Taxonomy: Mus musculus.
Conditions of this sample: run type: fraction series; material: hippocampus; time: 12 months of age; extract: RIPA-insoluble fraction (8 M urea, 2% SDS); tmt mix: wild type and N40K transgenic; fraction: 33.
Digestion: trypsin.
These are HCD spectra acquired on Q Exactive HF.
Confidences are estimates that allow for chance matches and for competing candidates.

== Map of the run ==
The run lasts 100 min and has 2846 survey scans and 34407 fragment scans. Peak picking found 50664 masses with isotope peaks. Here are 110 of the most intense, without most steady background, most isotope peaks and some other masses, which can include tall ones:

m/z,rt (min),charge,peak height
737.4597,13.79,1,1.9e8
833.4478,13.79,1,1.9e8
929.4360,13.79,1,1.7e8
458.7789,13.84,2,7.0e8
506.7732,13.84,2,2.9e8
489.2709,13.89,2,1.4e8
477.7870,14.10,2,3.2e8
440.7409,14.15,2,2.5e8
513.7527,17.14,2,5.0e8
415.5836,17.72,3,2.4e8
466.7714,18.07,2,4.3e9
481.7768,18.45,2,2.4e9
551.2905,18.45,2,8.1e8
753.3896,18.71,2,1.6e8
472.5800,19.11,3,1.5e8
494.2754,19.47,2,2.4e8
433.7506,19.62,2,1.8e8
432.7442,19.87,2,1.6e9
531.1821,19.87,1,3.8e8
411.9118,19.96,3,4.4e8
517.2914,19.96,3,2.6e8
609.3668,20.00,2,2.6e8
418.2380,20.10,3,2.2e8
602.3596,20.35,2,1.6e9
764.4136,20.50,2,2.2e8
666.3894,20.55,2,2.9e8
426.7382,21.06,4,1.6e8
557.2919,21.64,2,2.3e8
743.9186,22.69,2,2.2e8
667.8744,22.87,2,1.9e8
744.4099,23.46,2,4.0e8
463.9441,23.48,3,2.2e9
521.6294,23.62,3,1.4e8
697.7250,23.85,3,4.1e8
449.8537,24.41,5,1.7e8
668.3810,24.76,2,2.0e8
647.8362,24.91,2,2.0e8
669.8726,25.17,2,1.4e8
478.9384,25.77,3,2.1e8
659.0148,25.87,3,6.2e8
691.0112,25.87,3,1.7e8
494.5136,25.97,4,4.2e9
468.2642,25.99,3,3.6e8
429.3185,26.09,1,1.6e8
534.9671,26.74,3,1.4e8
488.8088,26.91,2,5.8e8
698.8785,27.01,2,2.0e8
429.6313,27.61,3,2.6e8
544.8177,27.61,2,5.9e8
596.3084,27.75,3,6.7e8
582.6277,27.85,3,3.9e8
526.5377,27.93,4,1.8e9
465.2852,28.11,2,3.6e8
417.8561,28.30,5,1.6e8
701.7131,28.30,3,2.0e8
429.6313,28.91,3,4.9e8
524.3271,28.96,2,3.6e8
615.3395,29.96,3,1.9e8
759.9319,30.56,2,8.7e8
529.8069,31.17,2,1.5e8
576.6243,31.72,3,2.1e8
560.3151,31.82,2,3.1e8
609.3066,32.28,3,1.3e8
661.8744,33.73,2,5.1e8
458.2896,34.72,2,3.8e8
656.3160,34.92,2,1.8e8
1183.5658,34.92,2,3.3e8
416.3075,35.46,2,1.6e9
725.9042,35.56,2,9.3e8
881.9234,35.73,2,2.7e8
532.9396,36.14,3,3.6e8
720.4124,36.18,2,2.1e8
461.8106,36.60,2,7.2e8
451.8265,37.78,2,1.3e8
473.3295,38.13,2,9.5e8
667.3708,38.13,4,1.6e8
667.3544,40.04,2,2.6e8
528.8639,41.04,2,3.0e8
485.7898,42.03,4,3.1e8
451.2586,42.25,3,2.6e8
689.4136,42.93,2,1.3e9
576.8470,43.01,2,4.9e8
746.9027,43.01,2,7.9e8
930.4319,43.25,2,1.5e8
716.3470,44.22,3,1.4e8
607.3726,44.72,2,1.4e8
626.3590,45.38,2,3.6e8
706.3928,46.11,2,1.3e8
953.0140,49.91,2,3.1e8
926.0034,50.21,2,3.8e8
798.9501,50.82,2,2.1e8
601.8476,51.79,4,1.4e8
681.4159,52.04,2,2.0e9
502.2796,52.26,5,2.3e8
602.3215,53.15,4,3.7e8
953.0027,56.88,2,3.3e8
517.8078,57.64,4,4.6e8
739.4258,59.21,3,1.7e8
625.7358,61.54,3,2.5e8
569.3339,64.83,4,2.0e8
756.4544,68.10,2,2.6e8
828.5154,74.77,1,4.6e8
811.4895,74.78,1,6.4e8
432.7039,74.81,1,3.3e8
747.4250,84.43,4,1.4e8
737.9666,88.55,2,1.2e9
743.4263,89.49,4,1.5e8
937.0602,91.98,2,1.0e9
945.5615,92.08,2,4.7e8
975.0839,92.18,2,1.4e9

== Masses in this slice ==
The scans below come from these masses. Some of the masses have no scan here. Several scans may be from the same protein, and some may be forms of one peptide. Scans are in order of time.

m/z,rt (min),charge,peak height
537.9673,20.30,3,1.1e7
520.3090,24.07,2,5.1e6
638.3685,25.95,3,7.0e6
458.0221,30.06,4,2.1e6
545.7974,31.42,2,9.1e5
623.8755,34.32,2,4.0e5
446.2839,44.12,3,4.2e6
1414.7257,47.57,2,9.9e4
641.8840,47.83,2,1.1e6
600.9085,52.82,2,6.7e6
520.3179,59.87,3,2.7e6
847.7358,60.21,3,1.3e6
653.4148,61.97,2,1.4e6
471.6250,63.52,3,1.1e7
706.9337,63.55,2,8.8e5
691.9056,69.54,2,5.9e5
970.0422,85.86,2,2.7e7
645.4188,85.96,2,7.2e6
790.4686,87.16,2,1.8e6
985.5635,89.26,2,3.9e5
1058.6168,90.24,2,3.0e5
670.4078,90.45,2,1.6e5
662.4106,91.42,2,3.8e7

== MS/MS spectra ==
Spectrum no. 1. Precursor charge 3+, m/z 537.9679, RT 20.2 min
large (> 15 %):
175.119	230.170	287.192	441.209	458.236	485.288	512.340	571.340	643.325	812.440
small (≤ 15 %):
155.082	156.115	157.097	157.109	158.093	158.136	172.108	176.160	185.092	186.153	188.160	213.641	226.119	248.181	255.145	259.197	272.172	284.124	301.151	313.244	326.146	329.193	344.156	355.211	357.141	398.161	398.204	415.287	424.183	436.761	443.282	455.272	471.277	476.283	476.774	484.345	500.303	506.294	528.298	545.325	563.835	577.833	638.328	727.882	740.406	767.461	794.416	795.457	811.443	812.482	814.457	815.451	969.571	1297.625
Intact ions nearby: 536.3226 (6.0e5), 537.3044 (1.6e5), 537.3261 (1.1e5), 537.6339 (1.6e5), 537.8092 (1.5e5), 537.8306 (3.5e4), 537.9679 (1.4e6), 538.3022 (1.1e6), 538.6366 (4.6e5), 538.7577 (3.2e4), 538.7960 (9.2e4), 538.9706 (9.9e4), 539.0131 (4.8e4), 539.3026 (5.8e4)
Sequence: [+229.1629]-GPSGDPGK[+229.1629]PGER (99%)
Source protein: Collagen alpha-2(I) chain (Col1a2, Q01149)
Interpreted peaks:
155.082,PG internal
157.097,PS-28 internal
157.109,y1-18
158.093,y1-17
175.119,y1
185.092,PS internal
230.170,tag ion
259.197,a1
284.124,PGE internal
287.192,b1
344.156,y3-17
357.141,PSGD internal
415.287,GK[+229.1629] internal
436.761,y6^2+
441.209,y4-17
443.282,a3
458.236,y4
471.277,b3
476.283,y7-18^2+
476.774,y7-17^2+
485.288,y7^2+
500.303,a4
512.340,PGK[+229.1629] internal
528.298,b4
577.833,b8^2+
643.325,b5
795.457,PGK[+229.1629]PGE internal
969.571,y7

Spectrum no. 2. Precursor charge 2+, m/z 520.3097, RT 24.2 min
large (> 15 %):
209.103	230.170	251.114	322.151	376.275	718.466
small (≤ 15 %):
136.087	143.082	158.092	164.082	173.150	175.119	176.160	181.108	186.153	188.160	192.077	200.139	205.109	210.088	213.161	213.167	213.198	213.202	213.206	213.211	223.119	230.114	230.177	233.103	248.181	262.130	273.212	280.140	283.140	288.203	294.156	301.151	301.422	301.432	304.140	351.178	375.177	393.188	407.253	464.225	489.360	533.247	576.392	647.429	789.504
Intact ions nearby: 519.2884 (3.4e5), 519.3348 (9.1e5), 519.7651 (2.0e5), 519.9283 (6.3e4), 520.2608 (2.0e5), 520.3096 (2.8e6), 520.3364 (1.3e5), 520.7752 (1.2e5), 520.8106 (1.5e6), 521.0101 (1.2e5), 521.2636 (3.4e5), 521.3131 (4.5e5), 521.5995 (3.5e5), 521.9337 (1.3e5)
Sequence: [+42.0106]-AHAAASIK[+229.1629] (99%)
Source protein: a variant or close relative of Ankyrin-2 (Ank2, Q8C8R3)
Interpreted peaks:
143.082,AA internal
181.108,HA-28 internal
209.103,HA internal
223.119,a2
230.114,AAS internal
230.170,tag ion
233.103,b2-18
251.114,b2
280.140,HAA internal
294.156,a3
301.151,AAAS internal
304.140,b3-18
322.151,b3
351.178,HAAA internal
375.177,b4-18
376.275,y1
393.188,b4
464.225,b5
489.360,y2
533.247,b6-18
576.392,y3
647.429,y4
718.466,y5
789.504,y6

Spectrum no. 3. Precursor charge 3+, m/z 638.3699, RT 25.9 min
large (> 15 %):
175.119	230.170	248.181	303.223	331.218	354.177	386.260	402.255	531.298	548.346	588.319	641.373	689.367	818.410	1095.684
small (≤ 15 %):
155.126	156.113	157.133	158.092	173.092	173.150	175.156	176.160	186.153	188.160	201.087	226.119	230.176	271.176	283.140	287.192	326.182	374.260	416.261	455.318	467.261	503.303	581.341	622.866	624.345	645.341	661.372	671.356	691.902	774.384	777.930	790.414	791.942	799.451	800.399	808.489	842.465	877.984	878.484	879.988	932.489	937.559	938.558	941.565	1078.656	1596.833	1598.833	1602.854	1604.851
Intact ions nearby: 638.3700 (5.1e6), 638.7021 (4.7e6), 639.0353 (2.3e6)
Sequence: [+229.1629]-TAEGTEPK[+229.1629]PQGAIR (99%)
Source protein: Ankyrin-2 (Ank2, Q8C8R3)
Interpreted peaks:
158.092,y1-17
173.092,AE-28 internal
175.119,y1
201.087,AE internal
226.119,PQ internal
230.170,tag ion
271.176,y2-17
283.140,PQG internal
303.223,a1
331.218,b1
354.177,PQGA internal
374.260,a2
402.255,b2
416.261,y4
455.318,PK[+229.1629] internal
467.261,PQGAI internal
503.303,a3
531.298,b3
548.346,y8^2+
588.319,b4
624.345,y6-17
641.373,y6
661.372,a5
671.356,b5-18
689.367,b5
691.902,y11^2+
777.930,b11^2+
790.414,a6
791.942,y13^2+
800.399,b6-18
808.489,PK[+229.1629]PQGA internal
818.410,b6
1078.656,y8-17
1095.684,y8

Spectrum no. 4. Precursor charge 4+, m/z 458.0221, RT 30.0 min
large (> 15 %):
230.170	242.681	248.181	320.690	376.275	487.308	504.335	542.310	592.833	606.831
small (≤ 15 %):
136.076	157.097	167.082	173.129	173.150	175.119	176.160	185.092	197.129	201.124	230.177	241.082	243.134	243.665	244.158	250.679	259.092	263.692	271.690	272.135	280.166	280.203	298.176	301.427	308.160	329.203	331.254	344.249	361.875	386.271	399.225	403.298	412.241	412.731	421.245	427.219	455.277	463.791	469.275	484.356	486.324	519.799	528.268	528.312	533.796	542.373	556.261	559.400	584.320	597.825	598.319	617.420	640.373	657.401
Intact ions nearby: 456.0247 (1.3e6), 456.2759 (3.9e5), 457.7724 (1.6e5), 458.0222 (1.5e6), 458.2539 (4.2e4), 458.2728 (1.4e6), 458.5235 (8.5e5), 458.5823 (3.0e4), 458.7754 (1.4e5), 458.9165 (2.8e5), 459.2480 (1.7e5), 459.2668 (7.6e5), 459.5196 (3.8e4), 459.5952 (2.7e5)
Sequence: [+229.1629]-RRDPSLEEIQK[+229.1629] (99%)
Source protein: Stathmin-4 (Stmn4, P63042)
Interpreted peaks:
157.097,PS-28 internal
167.082,PS-18 internal
173.129,SL-28 internal
185.092,PS internal
201.124,SL internal
230.170,tag ion
241.082,EE-18 internal
243.134,LE internal
244.158,y2-17^2+
259.092,EE internal
271.690,b2^2+
272.135,RD internal
280.166,PSL-18 internal
298.176,PSL internal
320.690,b3-17^2+
329.203,b3^2+
361.875,b7^3+
376.275,y1
386.271,b1
412.241,b5-18^2+
412.731,b5-17^2+
421.245,b5^2+
427.219,PSLE internal
469.275,b6-17^2+
486.324,y2-18
487.308,y2-17
504.335,y2
533.796,b7-17^2+
542.310,b7^2+
542.373,b2
556.261,PSLEE internal
597.825,b8-18^2+
598.319,b8-17^2+
606.831,b8^2+
617.420,y3
640.373,b3-17
657.401,b3

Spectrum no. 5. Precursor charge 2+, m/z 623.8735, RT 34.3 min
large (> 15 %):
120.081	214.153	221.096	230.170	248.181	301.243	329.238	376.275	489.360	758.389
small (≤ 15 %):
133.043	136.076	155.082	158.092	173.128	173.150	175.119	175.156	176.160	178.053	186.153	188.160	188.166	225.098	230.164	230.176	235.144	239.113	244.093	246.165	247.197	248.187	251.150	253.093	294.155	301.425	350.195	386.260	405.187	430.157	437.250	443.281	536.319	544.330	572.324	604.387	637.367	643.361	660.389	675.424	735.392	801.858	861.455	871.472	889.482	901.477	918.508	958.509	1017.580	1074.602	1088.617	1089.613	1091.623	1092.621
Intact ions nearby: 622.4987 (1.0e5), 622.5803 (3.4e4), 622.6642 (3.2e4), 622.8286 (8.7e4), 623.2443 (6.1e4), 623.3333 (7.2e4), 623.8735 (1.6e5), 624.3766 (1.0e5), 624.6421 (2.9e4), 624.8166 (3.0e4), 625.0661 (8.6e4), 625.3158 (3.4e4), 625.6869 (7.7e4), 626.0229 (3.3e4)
Sequence: [+229.1629]-VNEADIK[+229.1629] (99%)
Source protein: DNA (cytosine-5)-methyltransferase 1 (Dnmt1, P13864)
Interpreted peaks:
230.170,tag ion
301.243,a1
329.238,b1
376.275,y1
430.157,NEAD internal
443.281,b2
489.360,y2
544.330,a3
572.324,b3
604.387,y3
643.361,b4
675.424,y4
758.389,b5
871.472,b6
901.477,y6-17
918.508,y6

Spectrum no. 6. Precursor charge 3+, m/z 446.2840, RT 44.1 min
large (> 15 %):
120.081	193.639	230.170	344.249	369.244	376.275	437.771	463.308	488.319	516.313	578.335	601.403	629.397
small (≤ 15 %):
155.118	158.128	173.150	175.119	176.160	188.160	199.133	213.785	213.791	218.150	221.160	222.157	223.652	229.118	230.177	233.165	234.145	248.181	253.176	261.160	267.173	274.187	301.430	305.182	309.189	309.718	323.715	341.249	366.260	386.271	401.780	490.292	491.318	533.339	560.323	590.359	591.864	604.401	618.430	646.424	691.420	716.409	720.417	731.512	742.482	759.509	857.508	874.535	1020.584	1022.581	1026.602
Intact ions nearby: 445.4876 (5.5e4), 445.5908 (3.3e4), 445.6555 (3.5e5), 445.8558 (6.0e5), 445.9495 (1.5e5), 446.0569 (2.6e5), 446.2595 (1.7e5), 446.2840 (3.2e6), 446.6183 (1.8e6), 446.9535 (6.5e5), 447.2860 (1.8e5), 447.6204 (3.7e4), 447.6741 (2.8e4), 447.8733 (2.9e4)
Sequence: [+229.1629]-RFLLDSK[+229.1629] (99%)
Source protein: Glutamyl aminopeptidase (Enpep, P16406)
Interpreted peaks:
120.081,imm(F)
193.639,b1^2+
229.118,LD internal
230.170,tag ion
233.165,FL-28 internal
261.160,FL internal
267.173,b2^2+
323.715,b3^2+
376.275,y1
386.271,b1
437.771,b5^2+
463.308,y2
516.313,b2-17
533.339,b2
560.323,y3-18
578.335,y3
618.430,a3
629.397,b3-17
646.424,b3
691.420,y4
731.512,a4
742.482,b4-17
759.509,b4
857.508,b5-17
874.535,b5

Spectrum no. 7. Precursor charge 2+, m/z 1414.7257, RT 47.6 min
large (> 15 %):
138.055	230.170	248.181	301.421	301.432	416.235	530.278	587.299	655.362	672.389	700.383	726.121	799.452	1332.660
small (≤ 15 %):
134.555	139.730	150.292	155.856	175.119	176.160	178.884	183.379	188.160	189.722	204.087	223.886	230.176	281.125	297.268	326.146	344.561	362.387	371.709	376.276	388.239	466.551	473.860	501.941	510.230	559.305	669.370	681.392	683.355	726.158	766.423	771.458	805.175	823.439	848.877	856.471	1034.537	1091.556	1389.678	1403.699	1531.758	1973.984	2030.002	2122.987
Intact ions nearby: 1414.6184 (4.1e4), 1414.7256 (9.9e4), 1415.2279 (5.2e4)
Sequence: [+229.1629]-GENGIVGPTGSVGAAGPSGPNGPPGPVGSR (99%)
Source protein: Collagen alpha-2(I) chain (Col1a2, Q01149)
Interpreted peaks:
175.119,y1
230.170,tag ion
326.146,GPNG internal
388.239,a2
416.235,b2
510.230,PSGPNG internal
530.278,b3
559.305,a4
587.299,b4
669.370,y7
672.389,a5
683.355,b5-17
700.383,b5
766.423,y8
771.458,a6
799.452,b6
823.439,y9
856.471,b7
1034.537,y11
1091.556,y12
1332.660,y15
1403.699,y16
1531.758,y18
2030.002,y24

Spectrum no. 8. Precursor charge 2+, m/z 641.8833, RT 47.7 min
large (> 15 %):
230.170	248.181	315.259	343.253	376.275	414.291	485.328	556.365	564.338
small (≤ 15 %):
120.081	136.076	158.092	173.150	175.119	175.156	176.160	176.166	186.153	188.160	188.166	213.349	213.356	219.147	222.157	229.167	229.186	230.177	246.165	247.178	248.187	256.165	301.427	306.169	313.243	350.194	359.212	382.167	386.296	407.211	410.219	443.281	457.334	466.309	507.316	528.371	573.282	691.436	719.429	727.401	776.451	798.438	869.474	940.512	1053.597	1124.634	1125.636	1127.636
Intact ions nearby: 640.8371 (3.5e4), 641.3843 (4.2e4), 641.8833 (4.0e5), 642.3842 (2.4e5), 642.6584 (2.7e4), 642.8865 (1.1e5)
Sequence: [+229.1629]-LAAAYGMK[+229.1629] (99%)
Source protein: Ras-related protein Rab-39B (Rab39b, Q8BHC1)
Interpreted peaks:
136.076,imm(Y)
230.170,tag ion
315.259,a1
343.253,b1
376.275,y1
386.296,a2
414.291,b2
457.334,a3
485.328,b3
507.316,y2
528.371,a4
556.365,b4
564.338,y3
691.436,a5
719.429,b5
727.401,y4
776.451,b6
798.438,y5
869.474,y6
940.512,y7

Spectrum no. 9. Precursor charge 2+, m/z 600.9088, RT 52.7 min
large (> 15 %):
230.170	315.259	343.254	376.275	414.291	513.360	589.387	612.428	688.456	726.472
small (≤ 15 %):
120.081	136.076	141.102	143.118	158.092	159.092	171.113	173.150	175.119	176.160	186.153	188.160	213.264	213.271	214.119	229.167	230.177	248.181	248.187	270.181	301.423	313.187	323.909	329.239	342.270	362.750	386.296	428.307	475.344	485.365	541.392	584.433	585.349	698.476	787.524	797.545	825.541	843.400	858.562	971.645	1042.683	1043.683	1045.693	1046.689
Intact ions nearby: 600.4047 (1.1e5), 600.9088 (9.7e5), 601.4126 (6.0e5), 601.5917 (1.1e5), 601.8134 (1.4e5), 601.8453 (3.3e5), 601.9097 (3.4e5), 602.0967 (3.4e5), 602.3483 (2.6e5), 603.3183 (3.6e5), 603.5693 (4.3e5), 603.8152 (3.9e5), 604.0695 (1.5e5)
Sequence: [+229.1629]-LAVVNVK[+229.1629] (99%)
Source protein: Exocyst complex component 8 (Exoc8, Q6PGF7)
Interpreted peaks:
143.118,AV-28 internal
171.113,AV internal
214.119,VN internal
230.170,tag ion
270.181,AVV internal
313.187,VVN internal
315.259,a1
343.254,b1
376.275,y1
386.296,a2
414.291,b2
475.344,y2
485.365,a3
513.360,b3
584.433,a4
589.387,y3
612.428,b4
688.456,y4
698.476,a5
726.472,b5
787.524,y5
797.545,a6
825.541,b6
858.562,y6

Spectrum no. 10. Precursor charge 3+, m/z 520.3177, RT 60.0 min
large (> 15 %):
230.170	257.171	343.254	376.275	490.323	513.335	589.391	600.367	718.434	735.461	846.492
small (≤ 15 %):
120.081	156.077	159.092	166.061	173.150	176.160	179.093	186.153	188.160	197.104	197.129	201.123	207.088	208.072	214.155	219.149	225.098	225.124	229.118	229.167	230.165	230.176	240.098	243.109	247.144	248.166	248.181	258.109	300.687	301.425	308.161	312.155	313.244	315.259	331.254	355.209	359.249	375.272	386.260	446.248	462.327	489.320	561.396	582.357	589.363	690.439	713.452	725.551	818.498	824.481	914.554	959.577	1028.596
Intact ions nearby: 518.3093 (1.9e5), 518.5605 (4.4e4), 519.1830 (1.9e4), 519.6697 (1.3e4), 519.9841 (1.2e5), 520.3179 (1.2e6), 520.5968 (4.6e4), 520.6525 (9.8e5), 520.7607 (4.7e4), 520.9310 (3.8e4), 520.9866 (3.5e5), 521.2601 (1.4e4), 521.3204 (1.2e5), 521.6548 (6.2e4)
Sequence: [+229.1629]-LFVEQLSHK[+229.1629] (99%)
Source protein: Phosphofurin acidic cluster sorting protein 2 (Pacs2, Q3V3Q7)
Interpreted peaks:
120.081,imm(F)
197.104,SH-28 internal
201.123,LS internal
207.088,SH-18 internal
219.149,FV-28 internal
225.098,SH internal
229.118,VE internal
230.170,tag ion
240.098,EQ-18 internal
247.144,FV internal
257.171,y2^2+
258.109,EQ internal
300.687,y3^2+
315.259,a1
343.254,b1
359.249,y1-17
376.275,y1
462.327,a2
490.323,b2
513.335,y2
561.396,a3
582.357,y3-18
589.391,b3
600.367,y3
690.439,a4
713.452,y4
718.434,b4
818.498,a5
824.481,y5-17
846.492,b5
959.577,b6
1028.596,b7-18

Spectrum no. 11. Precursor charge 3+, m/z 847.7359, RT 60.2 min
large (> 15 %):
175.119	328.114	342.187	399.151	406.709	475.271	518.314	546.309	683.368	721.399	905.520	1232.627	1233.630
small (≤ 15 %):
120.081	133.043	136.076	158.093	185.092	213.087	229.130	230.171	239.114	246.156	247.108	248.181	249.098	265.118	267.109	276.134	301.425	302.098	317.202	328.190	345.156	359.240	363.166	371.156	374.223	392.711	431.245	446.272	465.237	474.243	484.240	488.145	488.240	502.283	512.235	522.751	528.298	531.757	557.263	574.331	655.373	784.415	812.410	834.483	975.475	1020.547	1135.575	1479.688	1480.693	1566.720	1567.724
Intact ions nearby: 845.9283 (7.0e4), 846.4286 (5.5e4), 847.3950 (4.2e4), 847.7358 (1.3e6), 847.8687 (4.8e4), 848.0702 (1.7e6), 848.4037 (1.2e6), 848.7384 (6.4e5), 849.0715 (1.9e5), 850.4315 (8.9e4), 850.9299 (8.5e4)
Sequence: [+229.1629]-SGTAHEYSSC[+57.0215]PDDAIFQSLAR (99%)
Source protein: Carboxypeptidase E (Cpe, Q00493)
Interpreted peaks:
120.081,imm(F)
133.043,imm(C(cam))
136.076,imm(Y)
158.093,y1-17
175.119,y1
185.092,PD-28 internal
213.087,PD internal
229.130,y2-17
230.171,tag ion
239.114,HE-28 internal
246.156,y2
249.098,HE-18 internal
267.109,HE internal
276.134,FQ internal
302.098,DDA internal
317.202,b1
328.114,PDD internal
342.187,b5^2+
345.156,FQS-18 internal
359.240,y3
363.166,FQS internal
374.223,b2
399.151,PDDA internal
406.709,b6^2+
446.272,y4
475.271,b3
488.145,C[+57.0215]PDD internal
488.240,b7^2+
512.235,PDDAI internal
518.314,a4
522.751,b8-18^2+
528.298,b4-18
531.757,b8^2+
546.309,b4
574.331,y5
655.373,a5
683.368,b5
721.399,y6
784.415,a6
812.410,b6
834.483,y7
905.520,y8
975.475,b7
1020.547,y9
1135.575,y10
1232.627,y11
1233.630,y11 isotope
1479.688,y13
1480.693,y13 isotope
1566.720,y14
1567.724,y14 isotope

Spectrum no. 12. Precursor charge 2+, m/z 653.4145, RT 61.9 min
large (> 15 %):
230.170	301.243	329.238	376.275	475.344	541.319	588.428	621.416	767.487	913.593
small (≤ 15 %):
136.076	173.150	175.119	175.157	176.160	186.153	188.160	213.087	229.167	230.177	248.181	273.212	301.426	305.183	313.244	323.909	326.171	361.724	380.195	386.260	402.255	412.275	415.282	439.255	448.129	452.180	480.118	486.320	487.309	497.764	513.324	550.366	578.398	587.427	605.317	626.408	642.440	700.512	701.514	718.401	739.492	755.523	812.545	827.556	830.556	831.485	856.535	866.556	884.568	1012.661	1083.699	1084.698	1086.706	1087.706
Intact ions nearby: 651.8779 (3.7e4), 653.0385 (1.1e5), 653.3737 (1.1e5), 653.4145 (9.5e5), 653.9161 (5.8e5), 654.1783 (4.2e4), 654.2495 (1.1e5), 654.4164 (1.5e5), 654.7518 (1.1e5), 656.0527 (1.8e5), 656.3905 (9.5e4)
Sequence: [+229.1629]-VM[+15.9949]ELLVK[+229.1629] (99%)
Source protein: Ankyrin-2 (Ank2, Q8C8R3)
Interpreted peaks:
230.170,tag ion
301.243,a1
329.238,b1
376.275,y1
412.275,b2-64
475.344,y2
541.319,b3-64
588.428,y3
605.317,b3
621.416,parent-64^2+
701.514,y4
718.401,b4
767.487,b5-64
812.545,y5-18
830.556,y5
831.485,b5
866.556,b6-64
913.593,y6-64

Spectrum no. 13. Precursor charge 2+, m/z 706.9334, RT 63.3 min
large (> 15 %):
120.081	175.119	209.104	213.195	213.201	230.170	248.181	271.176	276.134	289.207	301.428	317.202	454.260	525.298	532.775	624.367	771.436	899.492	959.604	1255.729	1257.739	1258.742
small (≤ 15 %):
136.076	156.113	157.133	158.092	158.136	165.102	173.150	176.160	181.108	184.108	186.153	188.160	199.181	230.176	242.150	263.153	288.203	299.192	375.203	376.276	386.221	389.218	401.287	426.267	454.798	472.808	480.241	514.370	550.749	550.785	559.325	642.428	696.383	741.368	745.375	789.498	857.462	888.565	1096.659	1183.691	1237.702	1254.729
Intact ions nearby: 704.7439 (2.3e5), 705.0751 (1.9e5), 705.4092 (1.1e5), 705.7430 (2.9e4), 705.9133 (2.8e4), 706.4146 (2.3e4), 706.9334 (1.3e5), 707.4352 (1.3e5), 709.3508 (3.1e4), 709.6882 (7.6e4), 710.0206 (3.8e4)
Sequence: [+229.1629]-SHAVFQIILR (99%)
Source protein: Kinesin-like protein KIF2A (Kif2a, P28740)
Interpreted peaks:
120.081,imm(F)
158.092,y1-17
175.119,y1
181.108,HA-28 internal
209.104,HA internal
230.170,tag ion
242.150,QI internal
271.176,y2-17
276.134,FQ internal
288.203,y2
289.207,a1
317.202,b1
375.203,VFQ internal
386.221,b5^2+
389.218,FQI internal
401.287,y3
426.267,a2
454.260,b2
514.370,y4
525.298,b3
624.367,b4
642.428,y5
771.436,b5
789.498,y6
888.565,y7
899.492,b6
959.604,y8
1096.659,y9

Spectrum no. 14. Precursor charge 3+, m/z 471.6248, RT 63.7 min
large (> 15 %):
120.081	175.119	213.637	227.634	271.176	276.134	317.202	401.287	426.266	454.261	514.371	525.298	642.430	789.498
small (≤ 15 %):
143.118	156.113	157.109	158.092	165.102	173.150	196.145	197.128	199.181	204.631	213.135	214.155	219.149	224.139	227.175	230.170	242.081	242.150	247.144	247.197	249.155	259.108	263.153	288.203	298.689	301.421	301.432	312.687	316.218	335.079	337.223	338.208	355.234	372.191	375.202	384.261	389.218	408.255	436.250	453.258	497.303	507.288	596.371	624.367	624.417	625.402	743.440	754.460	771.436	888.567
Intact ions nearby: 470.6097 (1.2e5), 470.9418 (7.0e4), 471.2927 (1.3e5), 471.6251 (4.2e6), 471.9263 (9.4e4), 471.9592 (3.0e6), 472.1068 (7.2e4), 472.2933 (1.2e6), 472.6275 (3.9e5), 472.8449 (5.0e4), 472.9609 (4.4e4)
Same neutral mass as scan 13, in a different charge state and at about the same time. Recurring here: that scan's b5, y1, y2, y3, y4, y5, y6 and y7.
Sequence: [+229.1629]-SHAVFQIILR (99%)
Source protein: Kinesin-like protein KIF2A (Kif2a, P28740)
Interpreted peaks:
120.081,imm(F)
157.109,y1-18
158.092,y1-17
175.119,y1
199.181,II-28 internal
214.155,QI-28 internal
219.149,VF-28 internal
227.175,II internal
227.634,b2^2+
230.170,tag ion
242.150,QI internal
247.144,VF internal
263.153,b3^2+
271.176,y2-17
276.134,FQ internal
288.203,y2
312.687,b4^2+
317.202,b1
355.234,QII internal
375.202,VFQ internal
384.261,y3-17
389.218,FQI internal
401.287,y3
426.266,a2
436.250,b2-18
454.261,b2
497.303,a3
507.288,b3-18
514.371,y4
525.298,b3
596.371,a4
624.367,b4
625.402,y5-17
642.430,y5
743.440,a5
771.436,b5
789.498,y6
888.567,y7

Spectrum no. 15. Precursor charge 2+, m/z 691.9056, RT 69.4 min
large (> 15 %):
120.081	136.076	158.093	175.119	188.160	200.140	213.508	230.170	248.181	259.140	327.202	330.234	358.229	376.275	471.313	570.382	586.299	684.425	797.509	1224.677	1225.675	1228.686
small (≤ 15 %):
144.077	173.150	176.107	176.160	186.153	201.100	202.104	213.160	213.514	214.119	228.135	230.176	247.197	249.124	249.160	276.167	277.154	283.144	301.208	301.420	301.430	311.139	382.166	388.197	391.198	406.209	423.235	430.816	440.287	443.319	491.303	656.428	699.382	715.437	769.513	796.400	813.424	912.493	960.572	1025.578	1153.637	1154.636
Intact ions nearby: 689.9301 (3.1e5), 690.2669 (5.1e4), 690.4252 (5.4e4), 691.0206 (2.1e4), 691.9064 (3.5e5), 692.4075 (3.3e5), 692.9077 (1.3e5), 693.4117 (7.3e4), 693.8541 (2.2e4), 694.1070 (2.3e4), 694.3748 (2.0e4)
Sequence: [+229.1629]-QLVNIYFTR (99%)
Source protein: E3 ubiquitin-protein ligase HACE1 (Hace1, Q3U0D9)
Interpreted peaks:
120.081,imm(F)
136.076,imm(Y)
158.093,y1-17
175.119,y1
200.140,NI-28 internal
213.160,LV internal
214.119,VN internal
228.135,NI internal
230.170,tag ion
249.124,FT internal
249.160,IY-28 internal
259.140,y2-17
276.167,y2
277.154,IY internal
283.144,YF-28 internal
311.139,YF internal
327.202,LVN internal
330.234,a1
358.229,b1
391.198,NIY internal
406.209,y3-17
423.235,y3
440.287,LVNI internal
443.319,a2
471.313,b2
570.382,b3
586.299,y4
656.428,a4
684.425,b4
699.382,y5
769.513,a5
796.400,y6-17
797.509,b5
813.424,y6
912.493,y7
960.572,b6
1025.578,y8

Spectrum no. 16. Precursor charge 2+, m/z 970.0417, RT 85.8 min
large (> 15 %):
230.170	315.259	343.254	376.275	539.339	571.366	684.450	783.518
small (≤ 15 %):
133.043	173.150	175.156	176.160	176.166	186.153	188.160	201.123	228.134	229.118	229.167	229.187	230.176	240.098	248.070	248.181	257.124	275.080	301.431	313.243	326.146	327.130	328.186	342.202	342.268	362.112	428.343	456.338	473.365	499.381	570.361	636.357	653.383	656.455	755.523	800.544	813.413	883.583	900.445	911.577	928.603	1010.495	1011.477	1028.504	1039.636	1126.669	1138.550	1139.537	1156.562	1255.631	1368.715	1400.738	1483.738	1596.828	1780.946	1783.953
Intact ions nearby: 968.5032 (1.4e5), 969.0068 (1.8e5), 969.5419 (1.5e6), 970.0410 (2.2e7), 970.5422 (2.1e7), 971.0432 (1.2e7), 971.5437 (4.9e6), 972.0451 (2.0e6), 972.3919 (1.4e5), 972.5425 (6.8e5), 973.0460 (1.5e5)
Sequence: [+229.1629]-LLDLVQQSC[+57.0215]NYK[+229.1629] (99%)
Source protein: NHP2-like protein 1 (Snu13, Q9D0T1)
Interpreted peaks:
133.043,imm(C(cam))
201.123,LD-28 internal
228.134,VQ internal
229.118,LD internal
230.170,tag ion
248.070,SC[+57.0215] internal
257.124,QQ internal
275.080,C[+57.0215]N internal
315.259,a1
328.186,DLV internal
342.202,LDL internal
343.254,b1
362.112,SC[+57.0215]N internal
376.275,y1
428.343,a2
456.338,b2
539.339,y2
571.366,b3
636.357,y3-17
653.383,y3
656.455,a4
684.450,b4
755.523,a5
783.518,b5
813.413,y4
883.583,a6
900.445,y5
911.577,b6
1010.495,y6-18
1011.477,y6-17
1028.504,y6
1039.636,b7
1126.669,b8
1138.550,y7-18
1139.537,y7-17
1156.562,y7
1255.631,y8
1368.715,y9
1400.738,b10
1483.738,y10
1596.828,y11

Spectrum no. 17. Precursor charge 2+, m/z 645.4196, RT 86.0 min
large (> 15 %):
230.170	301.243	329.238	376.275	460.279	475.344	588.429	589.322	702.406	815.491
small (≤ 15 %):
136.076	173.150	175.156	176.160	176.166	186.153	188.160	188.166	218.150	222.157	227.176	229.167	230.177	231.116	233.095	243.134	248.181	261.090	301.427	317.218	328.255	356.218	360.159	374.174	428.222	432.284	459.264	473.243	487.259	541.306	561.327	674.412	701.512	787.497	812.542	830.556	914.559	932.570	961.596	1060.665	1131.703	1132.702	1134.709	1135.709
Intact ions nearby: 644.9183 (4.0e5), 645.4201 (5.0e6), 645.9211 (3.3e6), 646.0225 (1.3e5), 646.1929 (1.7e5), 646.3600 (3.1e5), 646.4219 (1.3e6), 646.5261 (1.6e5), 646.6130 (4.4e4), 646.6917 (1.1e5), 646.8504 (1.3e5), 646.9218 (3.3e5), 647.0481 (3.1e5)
Against scan 12, the neutral mass is about 15.99 Da lighter. Shared peaks include scan 12's b1, y1, y2, y3, y4 and y5. Moved by the same mass: that scan's b3 to 589.322, b4 to 702.406, b5 to 815.491.
Sequence: [+229.1629]-VMELLVK[+229.1629] (99%)
Source protein: Ankyrin-2 (Ank2, Q8C8R3)
Interpreted peaks:
227.176,LL internal
230.170,tag ion
233.095,ME-28 internal
243.134,EL internal
261.090,ME internal
301.243,a1
329.238,b1
356.218,ELL internal
374.174,MEL internal
376.275,y1
432.284,a2
460.279,b2
475.344,y2
487.259,MELL internal
561.327,a3
588.429,y3
589.322,b3
674.412,a4
701.512,y4
702.406,b4
787.497,a5
812.542,y5-18
815.491,b5
830.556,y5
914.559,b6
961.596,y6

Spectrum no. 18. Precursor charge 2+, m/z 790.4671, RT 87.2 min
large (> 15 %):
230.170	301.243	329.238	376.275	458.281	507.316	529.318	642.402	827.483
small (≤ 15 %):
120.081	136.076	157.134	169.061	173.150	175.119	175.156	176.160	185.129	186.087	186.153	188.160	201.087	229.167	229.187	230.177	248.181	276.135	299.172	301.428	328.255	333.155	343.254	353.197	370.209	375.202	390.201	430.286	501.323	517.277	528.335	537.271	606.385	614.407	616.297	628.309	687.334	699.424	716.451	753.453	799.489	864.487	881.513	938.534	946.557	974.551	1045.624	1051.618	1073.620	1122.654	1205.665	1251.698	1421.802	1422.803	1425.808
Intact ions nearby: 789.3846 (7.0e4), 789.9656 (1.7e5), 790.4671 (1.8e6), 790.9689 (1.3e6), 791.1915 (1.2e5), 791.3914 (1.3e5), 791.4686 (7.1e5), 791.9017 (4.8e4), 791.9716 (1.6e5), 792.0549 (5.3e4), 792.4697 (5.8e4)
Sequence: [+229.1629]-VEALGQFVMK[+229.1629] (99%)
Source protein: Guanine nucleotide-binding protein subunit beta-5 (Gnb5, P62881)
Interpreted peaks:
120.081,imm(F)
157.134,AL-28 internal
185.129,AL internal
186.087,GQ internal
201.087,EA internal
230.170,tag ion
276.135,QF internal
299.172,LGQ internal
301.243,a1
329.238,b1
333.155,GQF internal
370.209,ALGQ internal
375.202,QFV internal
376.275,y1
430.286,a2
458.281,b2
501.323,a3
507.316,y2
529.318,b3
606.385,y3
614.407,a4
642.402,b4
699.424,b5
753.453,y4
799.489,a6
827.483,b6
864.487,y5-17
881.513,y5
938.534,y6
946.557,a7
974.551,b7
1045.624,a8
1051.618,y7
1073.620,b8
1122.654,y8
1251.698,y9

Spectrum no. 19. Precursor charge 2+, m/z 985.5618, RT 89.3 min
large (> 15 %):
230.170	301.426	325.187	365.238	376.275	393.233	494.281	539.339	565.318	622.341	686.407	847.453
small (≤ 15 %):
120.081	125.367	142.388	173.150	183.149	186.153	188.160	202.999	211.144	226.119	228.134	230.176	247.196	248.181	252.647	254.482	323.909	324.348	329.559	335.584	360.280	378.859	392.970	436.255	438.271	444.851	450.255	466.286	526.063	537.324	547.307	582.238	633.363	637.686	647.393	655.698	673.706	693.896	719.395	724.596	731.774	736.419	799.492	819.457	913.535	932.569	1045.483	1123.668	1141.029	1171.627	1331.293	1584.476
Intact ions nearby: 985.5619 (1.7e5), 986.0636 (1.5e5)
Sequence: [+229.1629]-YTAGPQPLNIFYK[+229.1629] (99%)
Source protein: Acetyl-coenzyme A transporter 1 (Slc33a1, Q99J27)
Interpreted peaks:
120.081,imm(F)
183.149,PL-28 internal
211.144,PL internal
226.119,PQ internal
228.134,LN internal
230.170,tag ion
325.187,PLN internal
365.238,a1
376.275,y1
393.233,b1
436.255,PQPL internal
438.271,PLNI internal
466.286,a2
494.281,b2
537.324,a3
539.339,y2
547.307,b3-18
565.318,b3
622.341,b4
686.407,y3
719.395,b5
799.492,y4
819.457,a6
847.453,b6
913.535,y5
1123.668,y7
1171.627,b9

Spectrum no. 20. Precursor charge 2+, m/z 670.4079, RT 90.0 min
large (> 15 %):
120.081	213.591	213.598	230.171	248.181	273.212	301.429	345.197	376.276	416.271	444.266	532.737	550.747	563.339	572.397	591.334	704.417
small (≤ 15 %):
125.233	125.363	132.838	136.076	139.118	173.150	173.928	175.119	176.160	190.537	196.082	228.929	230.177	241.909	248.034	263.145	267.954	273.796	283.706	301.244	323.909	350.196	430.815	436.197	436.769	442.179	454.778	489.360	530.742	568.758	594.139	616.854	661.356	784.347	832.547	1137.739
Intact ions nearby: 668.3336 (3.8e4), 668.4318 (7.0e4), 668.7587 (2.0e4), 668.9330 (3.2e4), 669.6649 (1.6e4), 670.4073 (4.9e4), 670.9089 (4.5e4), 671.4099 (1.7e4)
Sequence: [+229.1629]-DVFLM[+15.9949]LK[+229.1629] (99%)
Source protein: Kinesin-like protein KIF2A (Kif2a, P28740)
Interpreted peaks:
120.081,imm(F)
230.171,tag ion
345.197,b1
376.276,y1
416.271,a2
444.266,b2
489.360,y2
563.339,a3
572.397,y3-64
591.334,b3
704.417,b4
832.547,y5-64

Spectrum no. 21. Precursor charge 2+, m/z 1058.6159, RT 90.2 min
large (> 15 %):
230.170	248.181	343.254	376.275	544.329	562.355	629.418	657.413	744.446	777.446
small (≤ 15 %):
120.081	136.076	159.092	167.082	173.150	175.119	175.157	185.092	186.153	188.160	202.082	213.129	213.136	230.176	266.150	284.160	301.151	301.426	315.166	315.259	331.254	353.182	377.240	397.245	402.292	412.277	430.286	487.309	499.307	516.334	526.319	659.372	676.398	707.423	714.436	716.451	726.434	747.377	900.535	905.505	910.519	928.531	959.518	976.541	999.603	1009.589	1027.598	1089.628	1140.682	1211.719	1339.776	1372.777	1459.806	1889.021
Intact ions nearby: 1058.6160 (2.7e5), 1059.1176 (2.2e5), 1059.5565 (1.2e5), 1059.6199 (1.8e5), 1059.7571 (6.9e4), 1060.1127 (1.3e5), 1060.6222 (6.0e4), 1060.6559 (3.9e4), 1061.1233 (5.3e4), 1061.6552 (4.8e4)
Sequence: [+229.1629]-LSNLSPSVIAQTNWK[+229.1629] (99%)
Source protein: DENN domain-containing protein 5A (Dennd5a, Q6PAL8)
Interpreted peaks:
159.092,imm(W)
167.082,SP-18 internal
185.092,SP internal
202.082,SN internal
230.170,tag ion
266.150,PSV-18 internal
284.160,PSV internal
301.151,AQT internal
315.166,SNL internal
315.259,a1
343.254,b1
376.275,y1
397.245,PSVI internal
402.292,a2
412.277,b2-18
430.286,b2
516.334,a3
526.319,b3-18
544.329,b3
562.355,y2
629.418,a4
657.413,b4
659.372,y3-17
676.398,y3
716.451,a5
726.434,b5-18
744.446,b5
777.446,y4
900.535,a7
905.505,y5
910.519,b7-18
928.531,b7
959.518,y6-17
976.541,y6
999.603,a8
1009.589,b8-18
1027.598,b8
1089.628,y7
1140.682,b9
1211.719,b10
1339.776,b11
1372.777,y10
1459.806,y11

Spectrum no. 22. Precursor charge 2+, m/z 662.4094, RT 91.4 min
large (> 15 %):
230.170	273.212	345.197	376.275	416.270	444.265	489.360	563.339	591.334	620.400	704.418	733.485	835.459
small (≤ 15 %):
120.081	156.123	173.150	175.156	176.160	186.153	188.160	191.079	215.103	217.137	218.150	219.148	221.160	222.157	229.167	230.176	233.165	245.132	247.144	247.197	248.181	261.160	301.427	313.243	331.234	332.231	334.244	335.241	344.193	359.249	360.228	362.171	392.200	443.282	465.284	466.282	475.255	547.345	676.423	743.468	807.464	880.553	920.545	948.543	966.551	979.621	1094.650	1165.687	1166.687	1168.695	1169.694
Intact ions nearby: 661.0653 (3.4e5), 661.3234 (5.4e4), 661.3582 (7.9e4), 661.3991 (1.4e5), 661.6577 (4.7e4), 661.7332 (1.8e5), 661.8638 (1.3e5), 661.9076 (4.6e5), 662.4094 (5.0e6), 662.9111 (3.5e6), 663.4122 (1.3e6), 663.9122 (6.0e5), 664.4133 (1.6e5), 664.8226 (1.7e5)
Against scan 20, the neutral mass is about 16.00 Da lighter. Shared peaks include scan 20's b1, b2, b3, b4, y1 and y2.
Sequence: [+229.1629]-DVFLMLK[+229.1629] (99%)
Source protein: Kinesin-like protein KIF2A (Kif2a, P28740)
Interpreted peaks:
120.081,imm(F)
217.137,LM-28 internal
219.148,VF-28 internal
230.170,tag ion
233.165,FL-28 internal
245.132,LM internal
247.144,VF internal
261.160,FL internal
345.197,b1
359.249,y1-17
360.228,VFL internal
376.275,y1
392.200,FLM internal
416.270,a2
444.265,b2
489.360,y2
563.339,a3
591.334,b3
620.400,y3
676.423,a4
704.418,b4
733.485,y4
807.464,a5
835.459,b5
880.553,y5
920.545,a6
948.543,b6
979.621,y6

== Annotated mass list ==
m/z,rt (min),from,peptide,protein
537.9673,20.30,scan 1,[+229.1629]-GPSGDPGK[+229.1629]PGER,Col1a2
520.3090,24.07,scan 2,[+42.0106]-AHAAASIK[+229.1629],a variant or close relative of Ank2
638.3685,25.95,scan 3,[+229.1629]-TAEGTEPK[+229.1629]PQGAIR,Ank2
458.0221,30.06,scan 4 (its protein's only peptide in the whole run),[+229.1629]-RRDPSLEEIQK[+229.1629],Stmn4 (rests on one peptide)
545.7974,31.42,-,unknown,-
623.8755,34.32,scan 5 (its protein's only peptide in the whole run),[+229.1629]-VNEADIK[+229.1629],Dnmt1 (rests on one peptide)
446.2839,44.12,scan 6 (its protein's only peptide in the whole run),[+229.1629]-RFLLDSK[+229.1629],Enpep (rests on one peptide)
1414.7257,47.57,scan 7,[+229.1629]-GENGIVGPTGSVGAAGPSGPNGPPGPVGSR,Col1a2
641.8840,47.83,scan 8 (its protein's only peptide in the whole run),[+229.1629]-LAAAYGMK[+229.1629],Rab39b (rests on one peptide)
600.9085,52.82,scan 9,[+229.1629]-LAVVNVK[+229.1629],Exoc8
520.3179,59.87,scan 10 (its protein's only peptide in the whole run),[+229.1629]-LFVEQLSHK[+229.1629],Pacs2 (rests on one peptide)
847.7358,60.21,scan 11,[+229.1629]-SGTAHEYSSC[+57.0215]PDDAIFQSLAR,Cpe
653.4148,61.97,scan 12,[+229.1629]-VM[+15.9949]ELLVK[+229.1629],Ank2
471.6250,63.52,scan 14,[+229.1629]-SHAVFQIILR,Kif2a
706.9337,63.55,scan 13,[+229.1629]-SHAVFQIILR,Kif2a
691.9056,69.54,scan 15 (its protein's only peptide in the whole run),[+229.1629]-QLVNIYFTR,Hace1 (rests on one peptide)
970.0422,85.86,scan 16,[+229.1629]-LLDLVQQSC[+57.0215]NYK[+229.1629],Snu13
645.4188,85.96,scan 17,[+229.1629]-VMELLVK[+229.1629],Ank2
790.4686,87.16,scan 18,[+229.1629]-VEALGQFVMK[+229.1629],Gnb5
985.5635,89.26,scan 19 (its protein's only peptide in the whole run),[+229.1629]-YTAGPQPLNIFYK[+229.1629],Slc33a1 (rests on one peptide)
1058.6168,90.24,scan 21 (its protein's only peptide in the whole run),[+229.1629]-LSNLSPSVIAQTNWK[+229.1629],Dennd5a (rests on one peptide)
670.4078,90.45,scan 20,[+229.1629]-DVFLM[+15.9949]LK[+229.1629],Kif2a
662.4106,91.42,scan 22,[+229.1629]-DVFLMLK[+229.1629],Kif2a

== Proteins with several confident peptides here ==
- Scans 1 and 7: 2 peptides of Collagen alpha-2(I) chain (Col1a2, Q01149). These scans cover residues 505-516 and 754-783 of its 1372 residues.
- Scans 2, 3, 12 and 17: 3 peptides of Ankyrin-2 (Ank2, Q8C8R3) or of its close relatives.
- Scans 13, 14, 20 and 22: 2 peptides of Kinesin-like protein KIF2A (Kif2a, P28740). These scans cover residues 344-350 and 434-443 of its 705 residues.